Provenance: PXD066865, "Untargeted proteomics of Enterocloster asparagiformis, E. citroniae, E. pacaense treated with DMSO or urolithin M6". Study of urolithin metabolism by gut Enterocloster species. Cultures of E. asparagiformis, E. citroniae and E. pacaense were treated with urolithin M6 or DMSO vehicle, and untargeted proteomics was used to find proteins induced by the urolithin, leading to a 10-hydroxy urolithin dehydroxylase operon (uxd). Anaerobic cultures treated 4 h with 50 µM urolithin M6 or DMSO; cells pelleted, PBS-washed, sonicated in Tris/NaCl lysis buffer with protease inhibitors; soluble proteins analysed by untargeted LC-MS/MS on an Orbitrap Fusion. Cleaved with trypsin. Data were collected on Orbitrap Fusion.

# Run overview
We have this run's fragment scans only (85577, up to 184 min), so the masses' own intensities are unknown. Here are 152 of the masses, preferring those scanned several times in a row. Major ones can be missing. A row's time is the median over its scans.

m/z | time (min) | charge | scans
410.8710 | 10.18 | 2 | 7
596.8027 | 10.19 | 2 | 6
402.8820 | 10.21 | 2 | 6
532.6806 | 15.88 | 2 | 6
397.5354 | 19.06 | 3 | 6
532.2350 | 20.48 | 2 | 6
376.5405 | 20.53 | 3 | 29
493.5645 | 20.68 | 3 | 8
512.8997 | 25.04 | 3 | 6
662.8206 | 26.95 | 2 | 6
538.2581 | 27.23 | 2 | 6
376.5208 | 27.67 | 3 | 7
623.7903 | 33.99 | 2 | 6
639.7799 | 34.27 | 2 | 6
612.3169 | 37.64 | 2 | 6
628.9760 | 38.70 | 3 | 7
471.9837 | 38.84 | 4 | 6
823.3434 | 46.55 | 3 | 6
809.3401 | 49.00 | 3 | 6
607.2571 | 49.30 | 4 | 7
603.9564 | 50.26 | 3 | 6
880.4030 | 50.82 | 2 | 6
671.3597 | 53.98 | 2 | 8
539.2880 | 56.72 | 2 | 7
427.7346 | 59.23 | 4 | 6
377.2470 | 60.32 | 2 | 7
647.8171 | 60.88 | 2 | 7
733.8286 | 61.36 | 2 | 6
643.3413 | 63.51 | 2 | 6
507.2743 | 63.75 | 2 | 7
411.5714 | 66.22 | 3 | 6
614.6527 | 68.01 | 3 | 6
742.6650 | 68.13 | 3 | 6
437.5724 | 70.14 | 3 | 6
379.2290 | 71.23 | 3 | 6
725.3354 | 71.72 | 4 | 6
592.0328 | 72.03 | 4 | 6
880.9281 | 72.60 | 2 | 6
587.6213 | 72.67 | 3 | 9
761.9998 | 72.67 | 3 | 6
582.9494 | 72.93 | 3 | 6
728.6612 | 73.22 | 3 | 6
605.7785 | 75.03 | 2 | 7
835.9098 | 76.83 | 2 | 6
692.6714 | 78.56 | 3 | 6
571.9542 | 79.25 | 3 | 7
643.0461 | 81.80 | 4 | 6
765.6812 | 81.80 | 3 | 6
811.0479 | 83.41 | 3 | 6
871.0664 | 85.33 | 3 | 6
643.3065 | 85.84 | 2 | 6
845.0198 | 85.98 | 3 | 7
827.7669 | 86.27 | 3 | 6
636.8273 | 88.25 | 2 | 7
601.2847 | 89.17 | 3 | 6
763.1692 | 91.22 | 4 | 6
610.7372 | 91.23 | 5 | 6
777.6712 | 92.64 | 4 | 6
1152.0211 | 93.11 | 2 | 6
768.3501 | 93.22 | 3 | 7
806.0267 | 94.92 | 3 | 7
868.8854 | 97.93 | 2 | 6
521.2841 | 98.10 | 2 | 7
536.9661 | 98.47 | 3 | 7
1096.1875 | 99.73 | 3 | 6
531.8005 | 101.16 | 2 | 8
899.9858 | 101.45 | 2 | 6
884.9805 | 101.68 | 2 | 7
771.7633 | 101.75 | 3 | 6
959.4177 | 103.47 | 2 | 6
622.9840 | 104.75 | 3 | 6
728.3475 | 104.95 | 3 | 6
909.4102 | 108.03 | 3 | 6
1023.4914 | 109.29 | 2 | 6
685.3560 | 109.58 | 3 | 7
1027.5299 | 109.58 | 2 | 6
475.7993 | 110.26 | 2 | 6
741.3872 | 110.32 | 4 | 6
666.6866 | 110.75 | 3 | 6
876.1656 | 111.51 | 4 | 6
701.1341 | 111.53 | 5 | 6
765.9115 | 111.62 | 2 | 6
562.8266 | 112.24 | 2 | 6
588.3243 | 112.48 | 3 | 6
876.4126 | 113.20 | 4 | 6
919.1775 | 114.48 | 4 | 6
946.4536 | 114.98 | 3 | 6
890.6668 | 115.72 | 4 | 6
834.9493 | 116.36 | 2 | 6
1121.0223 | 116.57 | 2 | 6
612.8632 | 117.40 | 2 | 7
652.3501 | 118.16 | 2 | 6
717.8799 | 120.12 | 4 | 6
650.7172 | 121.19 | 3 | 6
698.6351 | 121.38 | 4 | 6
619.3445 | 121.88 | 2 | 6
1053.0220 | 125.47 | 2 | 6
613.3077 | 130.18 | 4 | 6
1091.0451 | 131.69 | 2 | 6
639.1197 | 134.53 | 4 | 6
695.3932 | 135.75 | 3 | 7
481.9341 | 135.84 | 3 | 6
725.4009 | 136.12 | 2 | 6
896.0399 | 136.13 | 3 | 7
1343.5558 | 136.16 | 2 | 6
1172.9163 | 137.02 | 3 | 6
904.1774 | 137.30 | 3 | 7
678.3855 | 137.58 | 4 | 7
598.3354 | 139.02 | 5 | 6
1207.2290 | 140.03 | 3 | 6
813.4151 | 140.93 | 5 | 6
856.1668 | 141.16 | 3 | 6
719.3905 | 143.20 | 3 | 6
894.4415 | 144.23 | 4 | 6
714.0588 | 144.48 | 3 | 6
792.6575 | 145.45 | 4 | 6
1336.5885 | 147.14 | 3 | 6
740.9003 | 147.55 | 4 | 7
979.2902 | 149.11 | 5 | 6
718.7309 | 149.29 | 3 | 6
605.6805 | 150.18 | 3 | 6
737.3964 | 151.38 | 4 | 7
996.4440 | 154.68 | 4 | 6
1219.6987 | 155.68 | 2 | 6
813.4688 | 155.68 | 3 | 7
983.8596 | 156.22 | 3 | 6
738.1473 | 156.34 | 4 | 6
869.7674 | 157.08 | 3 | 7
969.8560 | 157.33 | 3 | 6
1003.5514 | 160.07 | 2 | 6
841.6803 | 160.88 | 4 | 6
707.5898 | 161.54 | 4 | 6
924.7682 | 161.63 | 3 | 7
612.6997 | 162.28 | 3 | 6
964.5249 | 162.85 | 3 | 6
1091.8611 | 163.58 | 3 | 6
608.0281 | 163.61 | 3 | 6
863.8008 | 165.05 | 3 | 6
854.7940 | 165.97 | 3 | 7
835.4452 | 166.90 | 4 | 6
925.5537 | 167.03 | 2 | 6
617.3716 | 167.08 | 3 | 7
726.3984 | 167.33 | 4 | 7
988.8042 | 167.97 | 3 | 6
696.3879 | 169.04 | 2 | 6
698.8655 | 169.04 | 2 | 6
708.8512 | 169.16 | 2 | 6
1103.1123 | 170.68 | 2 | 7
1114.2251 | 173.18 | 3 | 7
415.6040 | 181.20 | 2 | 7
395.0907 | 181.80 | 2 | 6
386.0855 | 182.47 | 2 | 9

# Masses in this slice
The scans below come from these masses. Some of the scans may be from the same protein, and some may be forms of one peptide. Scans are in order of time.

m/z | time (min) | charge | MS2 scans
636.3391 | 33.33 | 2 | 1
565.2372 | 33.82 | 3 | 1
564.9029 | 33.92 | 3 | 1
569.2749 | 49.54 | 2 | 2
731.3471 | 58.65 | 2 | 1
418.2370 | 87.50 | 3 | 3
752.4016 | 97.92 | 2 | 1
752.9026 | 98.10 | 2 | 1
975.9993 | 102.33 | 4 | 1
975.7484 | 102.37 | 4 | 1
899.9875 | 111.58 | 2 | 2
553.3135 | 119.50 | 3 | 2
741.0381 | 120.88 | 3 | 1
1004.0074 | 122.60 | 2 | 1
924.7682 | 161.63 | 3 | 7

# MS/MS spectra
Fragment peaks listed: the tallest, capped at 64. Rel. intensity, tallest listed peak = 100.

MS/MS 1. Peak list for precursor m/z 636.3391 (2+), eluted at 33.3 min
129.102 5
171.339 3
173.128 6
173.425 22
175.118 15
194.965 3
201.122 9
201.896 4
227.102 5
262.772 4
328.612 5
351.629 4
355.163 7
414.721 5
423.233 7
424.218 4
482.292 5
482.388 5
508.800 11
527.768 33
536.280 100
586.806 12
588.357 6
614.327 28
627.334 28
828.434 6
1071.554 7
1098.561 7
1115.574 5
Identified fragments: none
Call: unassigned

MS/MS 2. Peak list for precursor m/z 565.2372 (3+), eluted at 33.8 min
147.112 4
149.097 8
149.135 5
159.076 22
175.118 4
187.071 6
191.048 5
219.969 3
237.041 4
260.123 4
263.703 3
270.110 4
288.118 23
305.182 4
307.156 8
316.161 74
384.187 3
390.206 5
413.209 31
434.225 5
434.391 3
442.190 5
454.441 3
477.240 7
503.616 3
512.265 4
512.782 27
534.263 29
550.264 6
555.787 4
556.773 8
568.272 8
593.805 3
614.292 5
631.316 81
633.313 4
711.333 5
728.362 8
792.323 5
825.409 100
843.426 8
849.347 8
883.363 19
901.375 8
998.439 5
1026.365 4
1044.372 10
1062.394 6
Identified fragments:
y1 +R	175.118
y3 +QS	390.206
y4 +S	477.240
y5 +G	534.263
y6 +P	631.316
y6(2+)	316.161
y7 +C[+58.0055]	792.323
y8 +G	849.347
b2 +EG	187.071
b9	901.375
b10 +C[+58.0055]	1062.394
y6-NH3	614.292
y6-H2O(2+)	307.156
b4-H2O	384.187
b6-H2O	568.272
b9-H2O	883.363
b9-H2O(2+)	442.190
b10-H2O	1044.372
a2	159.076
Call: EGSKPSPC[+58.0055]GC[+58.0055]PGSQSR at M+1
Probability correct: 90%

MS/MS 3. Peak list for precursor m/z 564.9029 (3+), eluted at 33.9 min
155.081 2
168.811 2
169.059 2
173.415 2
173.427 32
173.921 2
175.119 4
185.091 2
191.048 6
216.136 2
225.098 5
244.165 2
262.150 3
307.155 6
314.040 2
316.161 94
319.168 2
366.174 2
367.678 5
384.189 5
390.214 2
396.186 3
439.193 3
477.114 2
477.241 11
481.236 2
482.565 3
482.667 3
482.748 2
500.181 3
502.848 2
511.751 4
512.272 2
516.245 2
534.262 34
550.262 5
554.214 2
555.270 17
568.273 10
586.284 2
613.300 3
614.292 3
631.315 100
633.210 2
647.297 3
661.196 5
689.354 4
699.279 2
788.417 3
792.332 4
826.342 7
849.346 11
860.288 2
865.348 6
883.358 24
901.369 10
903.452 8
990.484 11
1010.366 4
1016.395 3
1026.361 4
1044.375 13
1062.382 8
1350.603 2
Identified fragments:
y1 +R	175.119
y2 +S	262.150
y3 +Q	390.214
y4 +S	477.241
y5 +G	534.262
y6 +P	631.315
y6(2+)	316.161
y7 +C[+58.0055]	792.332
y8 +G	849.346
y9 +C[+58.0055]	1010.366
y10(2+) +P	554.214
b6	586.284
b9 +PC[+58.0055]G	901.369
b10 +C[+58.0055]	1062.382
y6-H2O	613.300
y6-NH3	614.292
y6-H2O(2+)	307.155
b2-H2O	169.059
b4-H2O	384.189
b5-H2O	481.236
b6-H2O	568.273
b8-H2O	826.342
b9-H2O	883.358
b10-H2O	1044.375
int PG	155.081
int PS	185.091
int SK	216.136
int PC[+58.0055]GC[+58.0055]	477.114
int PSPC[+58.0055]G	500.181
int PSPC[+58.0055]GC[+58.0055]	661.196
Call: EGSKPSPC[+58.0055]GC[+58.0055]PGSQSR
Probability correct: 90%

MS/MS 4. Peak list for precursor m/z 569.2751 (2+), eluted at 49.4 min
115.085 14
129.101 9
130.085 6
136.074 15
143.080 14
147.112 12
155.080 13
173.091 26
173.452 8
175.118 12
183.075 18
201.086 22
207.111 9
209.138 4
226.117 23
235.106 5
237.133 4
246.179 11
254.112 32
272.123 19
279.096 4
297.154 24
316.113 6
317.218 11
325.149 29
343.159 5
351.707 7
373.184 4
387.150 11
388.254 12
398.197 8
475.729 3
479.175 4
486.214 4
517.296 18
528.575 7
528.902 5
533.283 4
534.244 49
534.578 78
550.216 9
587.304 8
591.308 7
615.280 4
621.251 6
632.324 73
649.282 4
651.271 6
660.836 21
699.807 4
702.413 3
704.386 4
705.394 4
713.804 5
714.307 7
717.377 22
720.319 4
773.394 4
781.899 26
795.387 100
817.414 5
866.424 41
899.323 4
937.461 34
Identified fragments:
y1 +K	147.112
y2 +V	246.179
y3 +A	317.218
y4 +A	388.254
y5 +E	517.296
y6 +D	632.324
y7 +Y	795.387
y7(2+)	398.197
y8 +A	866.424
y9 +A	937.461
b2 +EA	201.086
b3 +A	272.123
b4 +A	343.159
b6 +YD	621.251
y1-H2O	129.101
y1-NH3	130.085
b2-H2O	183.075
b3-H2O	254.112
b4-H2O	325.149
a2	173.091
int AA-CO	115.085
int AA	143.080
int AY-CO	207.111
int AY	235.106
int YD	279.096
int DEA	316.113
int DEAA	387.150
int AYDE	479.175
imm(Y)	136.074
Call: EAAAYDEAAVK
Probability correct: 99%

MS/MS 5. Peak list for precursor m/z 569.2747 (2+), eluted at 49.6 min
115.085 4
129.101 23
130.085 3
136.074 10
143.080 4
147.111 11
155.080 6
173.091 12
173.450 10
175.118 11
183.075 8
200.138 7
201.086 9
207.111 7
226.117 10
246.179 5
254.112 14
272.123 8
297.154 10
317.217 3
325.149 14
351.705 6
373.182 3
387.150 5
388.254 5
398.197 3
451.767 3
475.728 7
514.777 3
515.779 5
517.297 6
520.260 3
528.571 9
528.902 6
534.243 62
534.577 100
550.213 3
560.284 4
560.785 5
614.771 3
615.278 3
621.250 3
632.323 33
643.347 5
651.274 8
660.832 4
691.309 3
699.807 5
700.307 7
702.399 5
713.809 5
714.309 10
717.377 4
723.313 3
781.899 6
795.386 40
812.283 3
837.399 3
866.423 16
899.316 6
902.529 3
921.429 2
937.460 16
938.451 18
The same precursor as scan 4 and at about the same time. Shared peaks include scan 4's y3, y4, y5, y6, y7, y7(2+), y8 and y9.
Identified fragments:
y1 +K	147.111
y2 +V	246.179
y3 +A	317.217
y4 +A	388.254
y5 +E	517.297
y6 +D	632.323
y7 +Y	795.386
y7(2+)	398.197
y8 +A	866.423
y9 +A	937.460
b2 +EA	201.086
b3 +A	272.123
b6 +AYD	621.250
y1-H2O	129.101
y1-NH3	130.085
b2-H2O	183.075
b3-H2O	254.112
b4-H2O	325.149
a2	173.091
int DEAA	387.150
imm(Y)	136.074
Call: EAAAYDEAAVK
Probability correct: 99%

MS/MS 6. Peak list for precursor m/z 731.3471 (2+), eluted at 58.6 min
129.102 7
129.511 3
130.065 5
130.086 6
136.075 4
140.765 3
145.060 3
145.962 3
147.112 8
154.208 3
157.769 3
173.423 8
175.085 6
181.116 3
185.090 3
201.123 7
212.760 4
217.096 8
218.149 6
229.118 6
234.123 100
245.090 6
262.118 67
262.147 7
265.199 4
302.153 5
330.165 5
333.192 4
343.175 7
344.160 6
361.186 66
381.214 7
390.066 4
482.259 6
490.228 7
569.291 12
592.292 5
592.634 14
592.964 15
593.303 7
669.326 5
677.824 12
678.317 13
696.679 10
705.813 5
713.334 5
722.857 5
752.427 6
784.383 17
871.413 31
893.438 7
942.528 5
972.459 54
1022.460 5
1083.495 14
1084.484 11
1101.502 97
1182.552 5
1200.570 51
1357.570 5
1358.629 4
Identified fragments:
y1 +K	147.112
y2 +A	218.149
y3 +Y	381.214
y4 +T	482.259
y5 +S	569.291
y7 +SQ	784.383
y8 +S	871.413
y9 +T	972.459
y10 +E	1101.502
y11 +V	1200.570
b2 +NF	262.118
b3 +V	361.186
b4 +E	490.228
y1-H2O	129.102
y1-NH3	130.086
y2-NH3	201.123
y10-H2O	1083.495
y10-NH3	1084.484
y11-H2O	1182.552
b2-NH3	245.090
b3-H2O	343.175
b3-NH3	344.160
a2	234.123
a3	333.192
int VE	229.118
int VET	330.165
imm(Y)	136.075
Call: NFVETSSQSTYAK
Probability correct: 99%

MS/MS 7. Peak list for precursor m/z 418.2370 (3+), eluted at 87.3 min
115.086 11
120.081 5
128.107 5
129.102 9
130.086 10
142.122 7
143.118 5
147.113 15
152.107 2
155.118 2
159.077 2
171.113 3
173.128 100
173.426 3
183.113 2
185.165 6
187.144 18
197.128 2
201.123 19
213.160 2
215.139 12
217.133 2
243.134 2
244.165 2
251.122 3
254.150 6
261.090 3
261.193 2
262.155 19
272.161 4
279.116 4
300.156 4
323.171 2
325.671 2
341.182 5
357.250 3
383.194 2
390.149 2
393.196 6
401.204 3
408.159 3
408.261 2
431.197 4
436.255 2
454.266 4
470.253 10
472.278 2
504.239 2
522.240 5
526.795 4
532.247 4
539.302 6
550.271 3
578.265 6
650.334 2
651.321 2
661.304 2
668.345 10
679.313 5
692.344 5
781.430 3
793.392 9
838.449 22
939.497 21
Identified fragments:
y7	781.430
y8 +G	838.449
y9 +T	939.497
y9(2+)	470.253
y10(2+) +L	526.795
b2 +SL	201.123
b5 +LTG	472.278
b2-H2O	183.113
b5-H2O	454.266
a2	173.128
int AV-CO	143.118
int TG	159.077
int AV	171.113
int VI-CO	185.165
int LT-CO	187.144
int LT-H2O	197.128
int VI	213.160
int LT	215.139
int LTG-H2O	254.150
int LTG	272.161
Call: SLLTGAAVIHDR
Probability correct: 30%
Other contenders: anything else, probability 70%

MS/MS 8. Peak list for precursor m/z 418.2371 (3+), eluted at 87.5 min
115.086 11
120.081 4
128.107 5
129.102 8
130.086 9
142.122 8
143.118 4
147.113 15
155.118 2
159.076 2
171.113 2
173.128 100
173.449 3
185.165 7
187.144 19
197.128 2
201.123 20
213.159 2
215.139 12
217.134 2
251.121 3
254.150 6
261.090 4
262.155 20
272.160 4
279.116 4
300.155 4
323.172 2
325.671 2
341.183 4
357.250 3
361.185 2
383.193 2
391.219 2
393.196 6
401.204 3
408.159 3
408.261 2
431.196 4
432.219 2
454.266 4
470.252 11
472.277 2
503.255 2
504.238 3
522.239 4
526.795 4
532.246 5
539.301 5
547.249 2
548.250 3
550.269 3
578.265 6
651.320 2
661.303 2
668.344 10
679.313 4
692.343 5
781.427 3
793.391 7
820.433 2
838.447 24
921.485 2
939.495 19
Identified fragments:
y7	781.427
y7(2+)	391.219
y8 +G	838.447
y9 +T	939.495
y9(2+)	470.252
y10(2+) +L	526.795
b2 +SL	201.123
b5 +LTG	472.277
y8-H2O	820.433
y9-H2O	921.485
b5-H2O	454.266
a2	173.128
int AV-CO	143.118
int TG	159.076
int AV	171.113
int VI-CO	185.165
int LT-CO	187.144
int LT-H2O	197.128
int VI	213.159
int LT	215.139
int LTG-H2O	254.150
int LTG	272.160
Call: SLLTGAAVIHDR
Probability correct: 30%
Other contenders: anything else, probability 70%

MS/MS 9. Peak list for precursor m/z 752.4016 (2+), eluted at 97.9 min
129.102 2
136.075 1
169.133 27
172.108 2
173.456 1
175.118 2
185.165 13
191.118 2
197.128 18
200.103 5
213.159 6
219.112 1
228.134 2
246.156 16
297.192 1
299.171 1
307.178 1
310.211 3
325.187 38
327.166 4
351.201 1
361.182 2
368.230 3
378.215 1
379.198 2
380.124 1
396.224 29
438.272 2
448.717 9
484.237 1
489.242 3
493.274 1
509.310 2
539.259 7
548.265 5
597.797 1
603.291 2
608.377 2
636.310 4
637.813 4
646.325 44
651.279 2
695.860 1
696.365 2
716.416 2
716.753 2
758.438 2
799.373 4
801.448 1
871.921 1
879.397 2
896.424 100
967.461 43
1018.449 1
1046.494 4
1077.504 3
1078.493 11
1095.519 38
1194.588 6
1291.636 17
Identified fragments:
y1 +R	175.118
y2 +A	246.156
y3 +D	361.182
y4 +Q	489.242
y5 +F	636.310
y6 +Y	799.373
y7 +P	896.424
y7(2+)	448.717
y8 +A	967.461
y8(2+)	484.237
y9 +Q	1095.519
y9(2+)	548.265
y10 +V	1194.588
y10(2+)	597.797
y11 +P	1291.636
y11(2+)	646.325
y12(2+) +V	695.860
b2 +LV	213.159
b3 +P	310.211
b6 +VQA	608.377
y7-NH3	879.397
y9-H2O	1077.504
y9-NH3	1078.493
y9-H2O(2+)	539.259
y11-NH3(2+)	637.813
a2	185.165
int VP-CO	169.133
int QA-CO	172.108
int VP	197.128
int QA	200.103
int VQ	228.134
int VQA	299.171
int PVQ	325.187
int PVQA	396.224
int PVQAP	493.274
int PYFQD	651.279
imm(Y)	136.075
y12(2+) isotope	696.365
Call: LVPVQAPYFQDAR
Probability correct: 99%

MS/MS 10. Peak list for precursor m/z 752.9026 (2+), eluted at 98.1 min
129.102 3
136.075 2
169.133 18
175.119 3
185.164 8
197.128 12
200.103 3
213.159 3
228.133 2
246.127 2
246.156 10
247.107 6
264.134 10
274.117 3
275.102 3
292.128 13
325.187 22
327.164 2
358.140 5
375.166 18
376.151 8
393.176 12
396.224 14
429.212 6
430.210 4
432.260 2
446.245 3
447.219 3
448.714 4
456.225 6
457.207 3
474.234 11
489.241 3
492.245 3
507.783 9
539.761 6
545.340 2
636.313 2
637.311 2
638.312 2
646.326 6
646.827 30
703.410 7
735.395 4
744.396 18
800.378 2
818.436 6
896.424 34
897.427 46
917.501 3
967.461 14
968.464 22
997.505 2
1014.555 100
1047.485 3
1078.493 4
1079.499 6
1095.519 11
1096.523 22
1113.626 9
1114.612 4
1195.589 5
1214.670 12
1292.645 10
Identified fragments:
y1 +R	175.119
y2 +A	246.156
y4 +QD	489.241
y5 +F	636.313
y7 +PY	896.424
y7(2+)	448.714
y8 +A	967.461
y9 +Q	1095.519
y11(2+) +PV	646.326
b2 +LV	213.159
y9-NH3	1078.493
y11-H2O(2+)	637.311
a2	185.164
imm(Y)	136.075
y11(2+) isotope	646.827
y7 isotope	897.427
y8 isotope	968.464
y9-NH3 isotope	1079.499
y9 isotope	1096.523
Call: LVPVQAPYFQDAR at M+1
Probability correct: 99%

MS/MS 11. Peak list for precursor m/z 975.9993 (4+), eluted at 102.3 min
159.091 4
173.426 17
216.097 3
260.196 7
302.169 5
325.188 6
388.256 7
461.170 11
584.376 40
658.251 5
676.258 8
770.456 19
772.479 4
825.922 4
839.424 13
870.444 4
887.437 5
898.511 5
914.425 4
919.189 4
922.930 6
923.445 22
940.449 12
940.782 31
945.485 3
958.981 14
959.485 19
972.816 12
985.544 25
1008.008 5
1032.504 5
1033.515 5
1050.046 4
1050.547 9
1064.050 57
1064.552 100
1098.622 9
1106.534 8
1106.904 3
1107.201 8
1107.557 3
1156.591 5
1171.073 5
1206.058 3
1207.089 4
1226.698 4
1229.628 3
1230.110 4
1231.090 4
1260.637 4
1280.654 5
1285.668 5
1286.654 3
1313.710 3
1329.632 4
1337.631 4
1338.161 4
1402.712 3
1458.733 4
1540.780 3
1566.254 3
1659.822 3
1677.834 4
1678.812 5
Identified fragments:
y2 +IK	260.196
y3 +Q	388.256
y5 +PV	584.376
y6 +W	770.456
y7 +Q	898.511
y8 +S	985.544
y9 +L	1098.622
y10 +Q	1226.698
y11 +S	1313.710
y15(2+)	887.437
b3 +SIT	302.169
b12	1280.654
b14 +PY	1540.780
b15 +H	1677.834
b15(2+)	839.424
b18(2+) +PAA	958.981
b20(2+) +PI	1064.050
b23(2+) +PSM[+15.9949]	1229.628
b25(2+) +ES	1337.631
b15-H2O	1659.822
int PVQ	325.188
int PSM[+15.9949]E	461.170
int PSM[+15.9949]ESQ	676.258
imm(W)	159.091
b18(2+) isotope	959.485
b20(2+) isotope	1064.552
Call: SITRPQPSPQSTPYHPAAPIPSM[+15.9949]ESQLSQWPVQIK at M+1
Probability correct: 90%

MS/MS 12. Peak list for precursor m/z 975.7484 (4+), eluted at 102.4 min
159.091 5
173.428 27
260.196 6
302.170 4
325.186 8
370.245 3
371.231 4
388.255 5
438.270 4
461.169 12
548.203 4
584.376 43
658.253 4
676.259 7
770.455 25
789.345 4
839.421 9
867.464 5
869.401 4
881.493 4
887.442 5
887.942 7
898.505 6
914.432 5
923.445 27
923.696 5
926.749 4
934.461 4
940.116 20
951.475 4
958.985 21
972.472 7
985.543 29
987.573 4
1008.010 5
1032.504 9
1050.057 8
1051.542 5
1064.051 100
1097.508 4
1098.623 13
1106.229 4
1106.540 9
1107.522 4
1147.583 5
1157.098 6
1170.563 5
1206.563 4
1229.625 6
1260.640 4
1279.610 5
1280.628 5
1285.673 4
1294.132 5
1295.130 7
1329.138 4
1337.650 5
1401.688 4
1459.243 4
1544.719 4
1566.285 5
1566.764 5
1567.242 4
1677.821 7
Identified fragments:
y2 +IK	260.196
y3 +Q	388.255
y5 +PV	584.376
y6 +W	770.455
y7 +Q	898.505
y8 +S	985.543
y9 +L	1098.623
y15(2+)	887.442
b3 +SIT	302.170
b8	867.464
b15	1677.821
b15(2+)	839.421
b16(2+) +P	887.942
b18(2+) +AA	958.985
b20(2+) +PI	1064.051
b23(2+) +PSM[+15.9949]	1229.625
b24(2+) +E	1294.132
b25(2+) +S	1337.650
b26(2+) +Q	1401.688
b27(3+) +L	972.472
y3-H2O	370.245
y3-NH3	371.231
y7-NH3	881.493
b22-NH3(2+)	1147.583
b25-NH3(2+)	1329.138
int PVQ	325.186
int PVQI	438.270
int PSM[+15.9949]E	461.169
int PSM[+15.9949]ES	548.203
int PSM[+15.9949]ESQ	676.259
imm(W)	159.091
Call: SITRPQPSPQSTPYHPAAPIPSM[+15.9949]ESQLSQWPVQIK
Probability correct: 90%

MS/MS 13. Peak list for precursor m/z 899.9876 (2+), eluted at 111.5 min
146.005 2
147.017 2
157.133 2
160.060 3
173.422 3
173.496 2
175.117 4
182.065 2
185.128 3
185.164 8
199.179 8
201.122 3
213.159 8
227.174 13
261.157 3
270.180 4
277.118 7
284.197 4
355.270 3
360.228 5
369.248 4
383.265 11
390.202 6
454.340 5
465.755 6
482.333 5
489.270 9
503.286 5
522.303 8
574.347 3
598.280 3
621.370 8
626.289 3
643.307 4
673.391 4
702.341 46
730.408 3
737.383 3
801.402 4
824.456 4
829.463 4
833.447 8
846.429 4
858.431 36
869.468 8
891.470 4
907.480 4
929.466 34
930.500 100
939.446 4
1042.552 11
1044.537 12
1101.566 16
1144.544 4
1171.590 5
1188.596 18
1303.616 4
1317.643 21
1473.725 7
Identified fragments:
y1 +R	175.117
y4 +TFV	522.303
y5 +V	621.370
y7 +PD	833.447
y8 +P	930.500
y8(2+)	465.755
y9 +N	1044.537
y10 +G	1101.566
y11 +S	1188.596
y12 +E	1317.643
y14 +GV	1473.725
b2 +LL	227.174
b4 +VG	383.265
b5 +V	482.333
b9	869.468
a2	199.179
a4	355.270
a5	454.340
precursor-NH3(2+)	891.470
int LV-CO	185.164
int VT	201.122
int LV	213.159
int LVG	270.180
int LVGV	369.248
Call: LLVGVESGNPPDVTFVR
Probability correct: 99%

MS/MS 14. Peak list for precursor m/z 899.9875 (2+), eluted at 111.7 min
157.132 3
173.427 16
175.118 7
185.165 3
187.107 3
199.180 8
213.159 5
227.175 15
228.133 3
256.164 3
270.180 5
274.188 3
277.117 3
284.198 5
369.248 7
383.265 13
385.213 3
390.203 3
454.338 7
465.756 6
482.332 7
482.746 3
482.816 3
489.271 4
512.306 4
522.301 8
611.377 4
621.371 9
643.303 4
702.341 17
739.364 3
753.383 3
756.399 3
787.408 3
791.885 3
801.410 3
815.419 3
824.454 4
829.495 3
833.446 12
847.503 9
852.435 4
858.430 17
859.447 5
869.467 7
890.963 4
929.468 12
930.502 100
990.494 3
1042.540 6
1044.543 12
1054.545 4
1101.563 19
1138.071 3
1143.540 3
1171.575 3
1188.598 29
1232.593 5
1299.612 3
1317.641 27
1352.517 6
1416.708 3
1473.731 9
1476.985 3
Same precursor as scan 13 and at about the same time. Recurring here: that scan's y7, y8, y8(2+), y9, y10, y11, y12 and y14.
Identified fragments:
y1 +R	175.118
y2 +V	274.188
y4 +TF	522.301
y5 +V	621.371
y7 +PD	833.446
y8 +P	930.502
y8(2+)	465.756
y9 +N	1044.543
y10 +G	1101.563
y11 +S	1188.598
y12 +E	1317.641
y13 +V	1416.708
y14 +G	1473.731
b2 +LL	227.175
b4 +VG	383.265
b5 +V	482.332
b6 +E	611.377
b9 +SGN	869.467
y11-NH3	1171.575
a2	199.180
a5	454.338
int LV-CO	185.165
int LV	213.159
int VGV	256.164
int LVG	270.180
int LVGV	369.248
Call: LLVGVESGNPPDVTFVR
Probability correct: 99%

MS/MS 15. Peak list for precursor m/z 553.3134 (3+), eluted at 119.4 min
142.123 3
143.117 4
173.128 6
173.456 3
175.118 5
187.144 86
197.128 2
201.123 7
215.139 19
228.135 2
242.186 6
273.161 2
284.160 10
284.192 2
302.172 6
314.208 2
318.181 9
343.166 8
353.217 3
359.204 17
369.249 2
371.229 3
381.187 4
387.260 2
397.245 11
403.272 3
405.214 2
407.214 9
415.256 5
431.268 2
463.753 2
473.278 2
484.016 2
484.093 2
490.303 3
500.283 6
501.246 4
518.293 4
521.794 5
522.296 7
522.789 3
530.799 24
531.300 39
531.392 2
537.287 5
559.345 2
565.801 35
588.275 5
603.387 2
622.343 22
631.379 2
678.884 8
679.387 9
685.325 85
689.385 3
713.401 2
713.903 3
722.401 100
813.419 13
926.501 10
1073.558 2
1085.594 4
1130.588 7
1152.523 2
Identified fragments:
y1 +R	175.118
y3 +SP	359.204
y6 +GGD	588.275
y7 +P	685.325
y7(2+)	343.166
y8 +K	813.419
y8(2+)	407.214
y9 +L	926.501
y9(2+)	463.753
y10(2+) +F	537.287
y11 +G	1130.588
y11(2+)	565.801
y12(2+) +L	622.343
y13(2+) +L	678.884
y14(2+) +S	722.401
b2 +TI	215.139
b3 +S	302.172
b4 +L	415.256
y14-H2O(2+)	713.401
b2-H2O	197.128
b3-H2O	284.160
b4-H2O	397.245
a2	187.144
a4	387.260
int IS-CO	173.128
int IS	201.123
int LK	242.186
int ISL	314.208
int LGF	318.181
int SLLG	371.229
int LLGF	431.268
y13(2+) isotope	679.387
y14-H2O(2+) isotope	713.903
Call: TISLLGFLKPGGDSPR
Probability correct: 99%

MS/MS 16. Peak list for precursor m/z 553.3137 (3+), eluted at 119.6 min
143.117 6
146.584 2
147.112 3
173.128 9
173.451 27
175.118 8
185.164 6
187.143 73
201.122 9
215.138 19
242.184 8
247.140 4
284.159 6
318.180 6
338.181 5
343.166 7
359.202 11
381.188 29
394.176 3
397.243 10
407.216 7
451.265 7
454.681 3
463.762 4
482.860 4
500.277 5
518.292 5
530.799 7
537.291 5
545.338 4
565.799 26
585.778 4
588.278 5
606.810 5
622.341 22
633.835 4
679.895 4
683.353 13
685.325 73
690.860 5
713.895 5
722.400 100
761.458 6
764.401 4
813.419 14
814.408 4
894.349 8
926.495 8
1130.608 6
The same precursor as scan 15 and at about the same time. The peaks in common include scan 15's y7(2+), y8, y8(2+), y9, y10(2+), y11(2+), y12(2+) and y14(2+).
Identified fragments:
y1 +R	175.118
y3 +SP	359.202
y6 +GGD	588.278
y7 +P	685.325
y7(2+)	343.166
y8 +K	813.419
y8(2+)	407.216
y9 +L	926.495
y10(2+) +F	537.291
y11(2+) +G	565.799
y12(2+) +L	622.341
y14(2+) +SL	722.400
b2 +TI	215.138
b3-H2O	284.159
b4-H2O	397.243
a2	187.143
int IS-CO	173.128
int IS	201.122
int LK	242.184
int LGF	318.180
Call: TISLLGFLKPGGDSPR
Probability correct: 99%

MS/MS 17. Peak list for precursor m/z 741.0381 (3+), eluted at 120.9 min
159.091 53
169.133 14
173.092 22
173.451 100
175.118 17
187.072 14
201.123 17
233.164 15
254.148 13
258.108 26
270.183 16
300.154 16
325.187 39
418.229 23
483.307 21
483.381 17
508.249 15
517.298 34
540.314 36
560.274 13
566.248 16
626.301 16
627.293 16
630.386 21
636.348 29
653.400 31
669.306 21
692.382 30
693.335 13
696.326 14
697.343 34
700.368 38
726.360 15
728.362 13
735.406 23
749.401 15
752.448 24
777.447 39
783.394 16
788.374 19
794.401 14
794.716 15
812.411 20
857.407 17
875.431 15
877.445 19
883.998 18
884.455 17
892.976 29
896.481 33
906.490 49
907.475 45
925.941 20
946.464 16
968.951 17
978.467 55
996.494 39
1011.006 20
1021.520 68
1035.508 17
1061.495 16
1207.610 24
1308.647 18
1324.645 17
Identified fragments:
y4	418.229
y5 +V	517.298
y6 +L	630.386
y7 +F	777.447
y8 +E	906.490
y9 +D	1021.520
y10 +W	1207.610
y11 +T	1308.647
y15(2+)	875.431
y18(2+) +GIT	1011.006
b3 +EAG	258.108
b8	812.411
b7-H2O	697.343
b8-H2O	794.401
b10-H2O	996.494
a2	173.092
int PTT	300.154
imm(W)	159.091
Call: EAGITKDPTTWDEFLVAAEK
Probability correct: 99%

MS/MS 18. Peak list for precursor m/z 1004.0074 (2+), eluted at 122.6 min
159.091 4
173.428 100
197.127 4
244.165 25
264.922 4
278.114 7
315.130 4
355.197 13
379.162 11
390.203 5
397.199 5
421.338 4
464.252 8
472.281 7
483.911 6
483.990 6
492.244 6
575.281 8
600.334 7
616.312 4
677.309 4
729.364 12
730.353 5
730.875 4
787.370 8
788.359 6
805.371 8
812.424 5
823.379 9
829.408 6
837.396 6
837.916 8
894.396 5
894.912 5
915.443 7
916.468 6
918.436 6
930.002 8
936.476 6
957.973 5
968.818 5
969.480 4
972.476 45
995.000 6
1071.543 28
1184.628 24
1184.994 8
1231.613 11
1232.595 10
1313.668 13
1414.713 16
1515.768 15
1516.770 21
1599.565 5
Identified fragments:
y2 +PK	244.165
y4 +VE	472.281
y5 +Q	600.334
y8 +GWE	972.476
y9 +V	1071.543
y10 +I	1184.628
y11 +E	1313.668
y12 +T	1414.713
y13 +T	1515.768
b4	379.162
b5 +L	492.244
b8 +TTE	823.379
b9 +I	936.476
y3-H2O	355.197
b6-H2O	575.281
b8-H2O	805.371
a5	464.252
precursor-H2O(2+)	995.000
int GYG	278.114
imm(W)	159.091
y13 isotope	1516.770
Call: TGYGLTTEIVGWEQVEPK
Probability correct: 99%

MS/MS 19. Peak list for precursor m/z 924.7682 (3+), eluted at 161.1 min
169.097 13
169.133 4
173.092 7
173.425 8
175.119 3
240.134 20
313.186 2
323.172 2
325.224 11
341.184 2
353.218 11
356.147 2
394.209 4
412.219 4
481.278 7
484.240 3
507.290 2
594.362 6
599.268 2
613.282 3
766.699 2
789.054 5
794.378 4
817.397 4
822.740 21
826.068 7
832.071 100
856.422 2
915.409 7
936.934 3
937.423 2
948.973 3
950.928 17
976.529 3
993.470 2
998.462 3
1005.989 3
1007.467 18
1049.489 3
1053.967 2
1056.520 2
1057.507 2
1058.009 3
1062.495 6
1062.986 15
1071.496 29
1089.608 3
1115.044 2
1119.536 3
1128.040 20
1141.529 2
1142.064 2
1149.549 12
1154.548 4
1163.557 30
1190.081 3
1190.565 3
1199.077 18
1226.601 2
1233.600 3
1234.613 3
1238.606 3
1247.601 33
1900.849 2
Identified fragments: none
Call: no confident match

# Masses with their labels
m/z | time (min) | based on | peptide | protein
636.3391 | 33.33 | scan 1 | not assigned | -
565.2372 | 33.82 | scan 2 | EGSKPSPC[+58.0055]GC[+58.0055]PGSQSR at M+1 | 4Fe-4S dicluster domain-containing protein (A0ABV1CZM5)
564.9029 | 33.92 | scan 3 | EGSKPSPC[+58.0055]GC[+58.0055]PGSQSR | 4Fe-4S dicluster domain-containing protein (A0ABV1CZM5)
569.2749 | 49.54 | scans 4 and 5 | EAAAYDEAAVK | 4Fe-4S dicluster domain-containing protein (A0ABV1CZM5)
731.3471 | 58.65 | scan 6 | NFVETSSQSTYAK | Extracellular solute-binding protein (A0AA41FLL7)
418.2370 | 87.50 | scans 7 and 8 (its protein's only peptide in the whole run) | SLLTGAAVIHDR (only a guess) | nrdG, if the peptide is right (rests on one peptide)
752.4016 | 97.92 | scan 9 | LVPVQAPYFQDAR | 4Fe-4S dicluster domain-containing protein (A0ABV1CZM5)
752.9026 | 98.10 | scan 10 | LVPVQAPYFQDAR at M+1 | 4Fe-4S dicluster domain-containing protein (A0ABV1CZM5)
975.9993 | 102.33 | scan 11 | SITRPQPSPQSTPYHPAAPIPSM[+15.9949]ESQLSQWPVQIK at M+1 | 4Fe-4S dicluster domain-containing protein (A0ABV1CZM5)
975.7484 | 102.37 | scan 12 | SITRPQPSPQSTPYHPAAPIPSM[+15.9949]ESQLSQWPVQIK | 4Fe-4S dicluster domain-containing protein (A0ABV1CZM5)
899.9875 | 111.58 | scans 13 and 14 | LLVGVESGNPPDVTFVR | Extracellular solute-binding protein (A0AA41FLL7)
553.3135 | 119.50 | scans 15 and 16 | TISLLGFLKPGGDSPR | Extracellular solute-binding protein (A0AA41FLL7)
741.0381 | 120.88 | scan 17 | EAGITKDPTTWDEFLVAAEK | Extracellular solute-binding protein (A0AA41FLL7)
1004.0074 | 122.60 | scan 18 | TGYGLTTEIVGWEQVEPK | Extracellular solute-binding protein (A0AA41FLL7)
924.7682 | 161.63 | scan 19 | not assigned | -

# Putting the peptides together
- Scans 2, 3, 4, 5, 9, 10, 11 and 12: 4 peptides of 4Fe-4S dicluster domain-containing protein (WMQ36_01275, A0ABV1CZM5, Enterocloster hominis). These scans cover residues 64-74 and 84-147 of its 215 residues.
- Scans 6, 13, 14, 15, 16, 17 and 18: 5 peptides of Extracellular solute-binding protein (ABID13_001870, A0AA41FLL7, Enterocloster citroniae). These scans cover residues 52-67, 82-116, 182-201 and 351-363 of its 446 residues.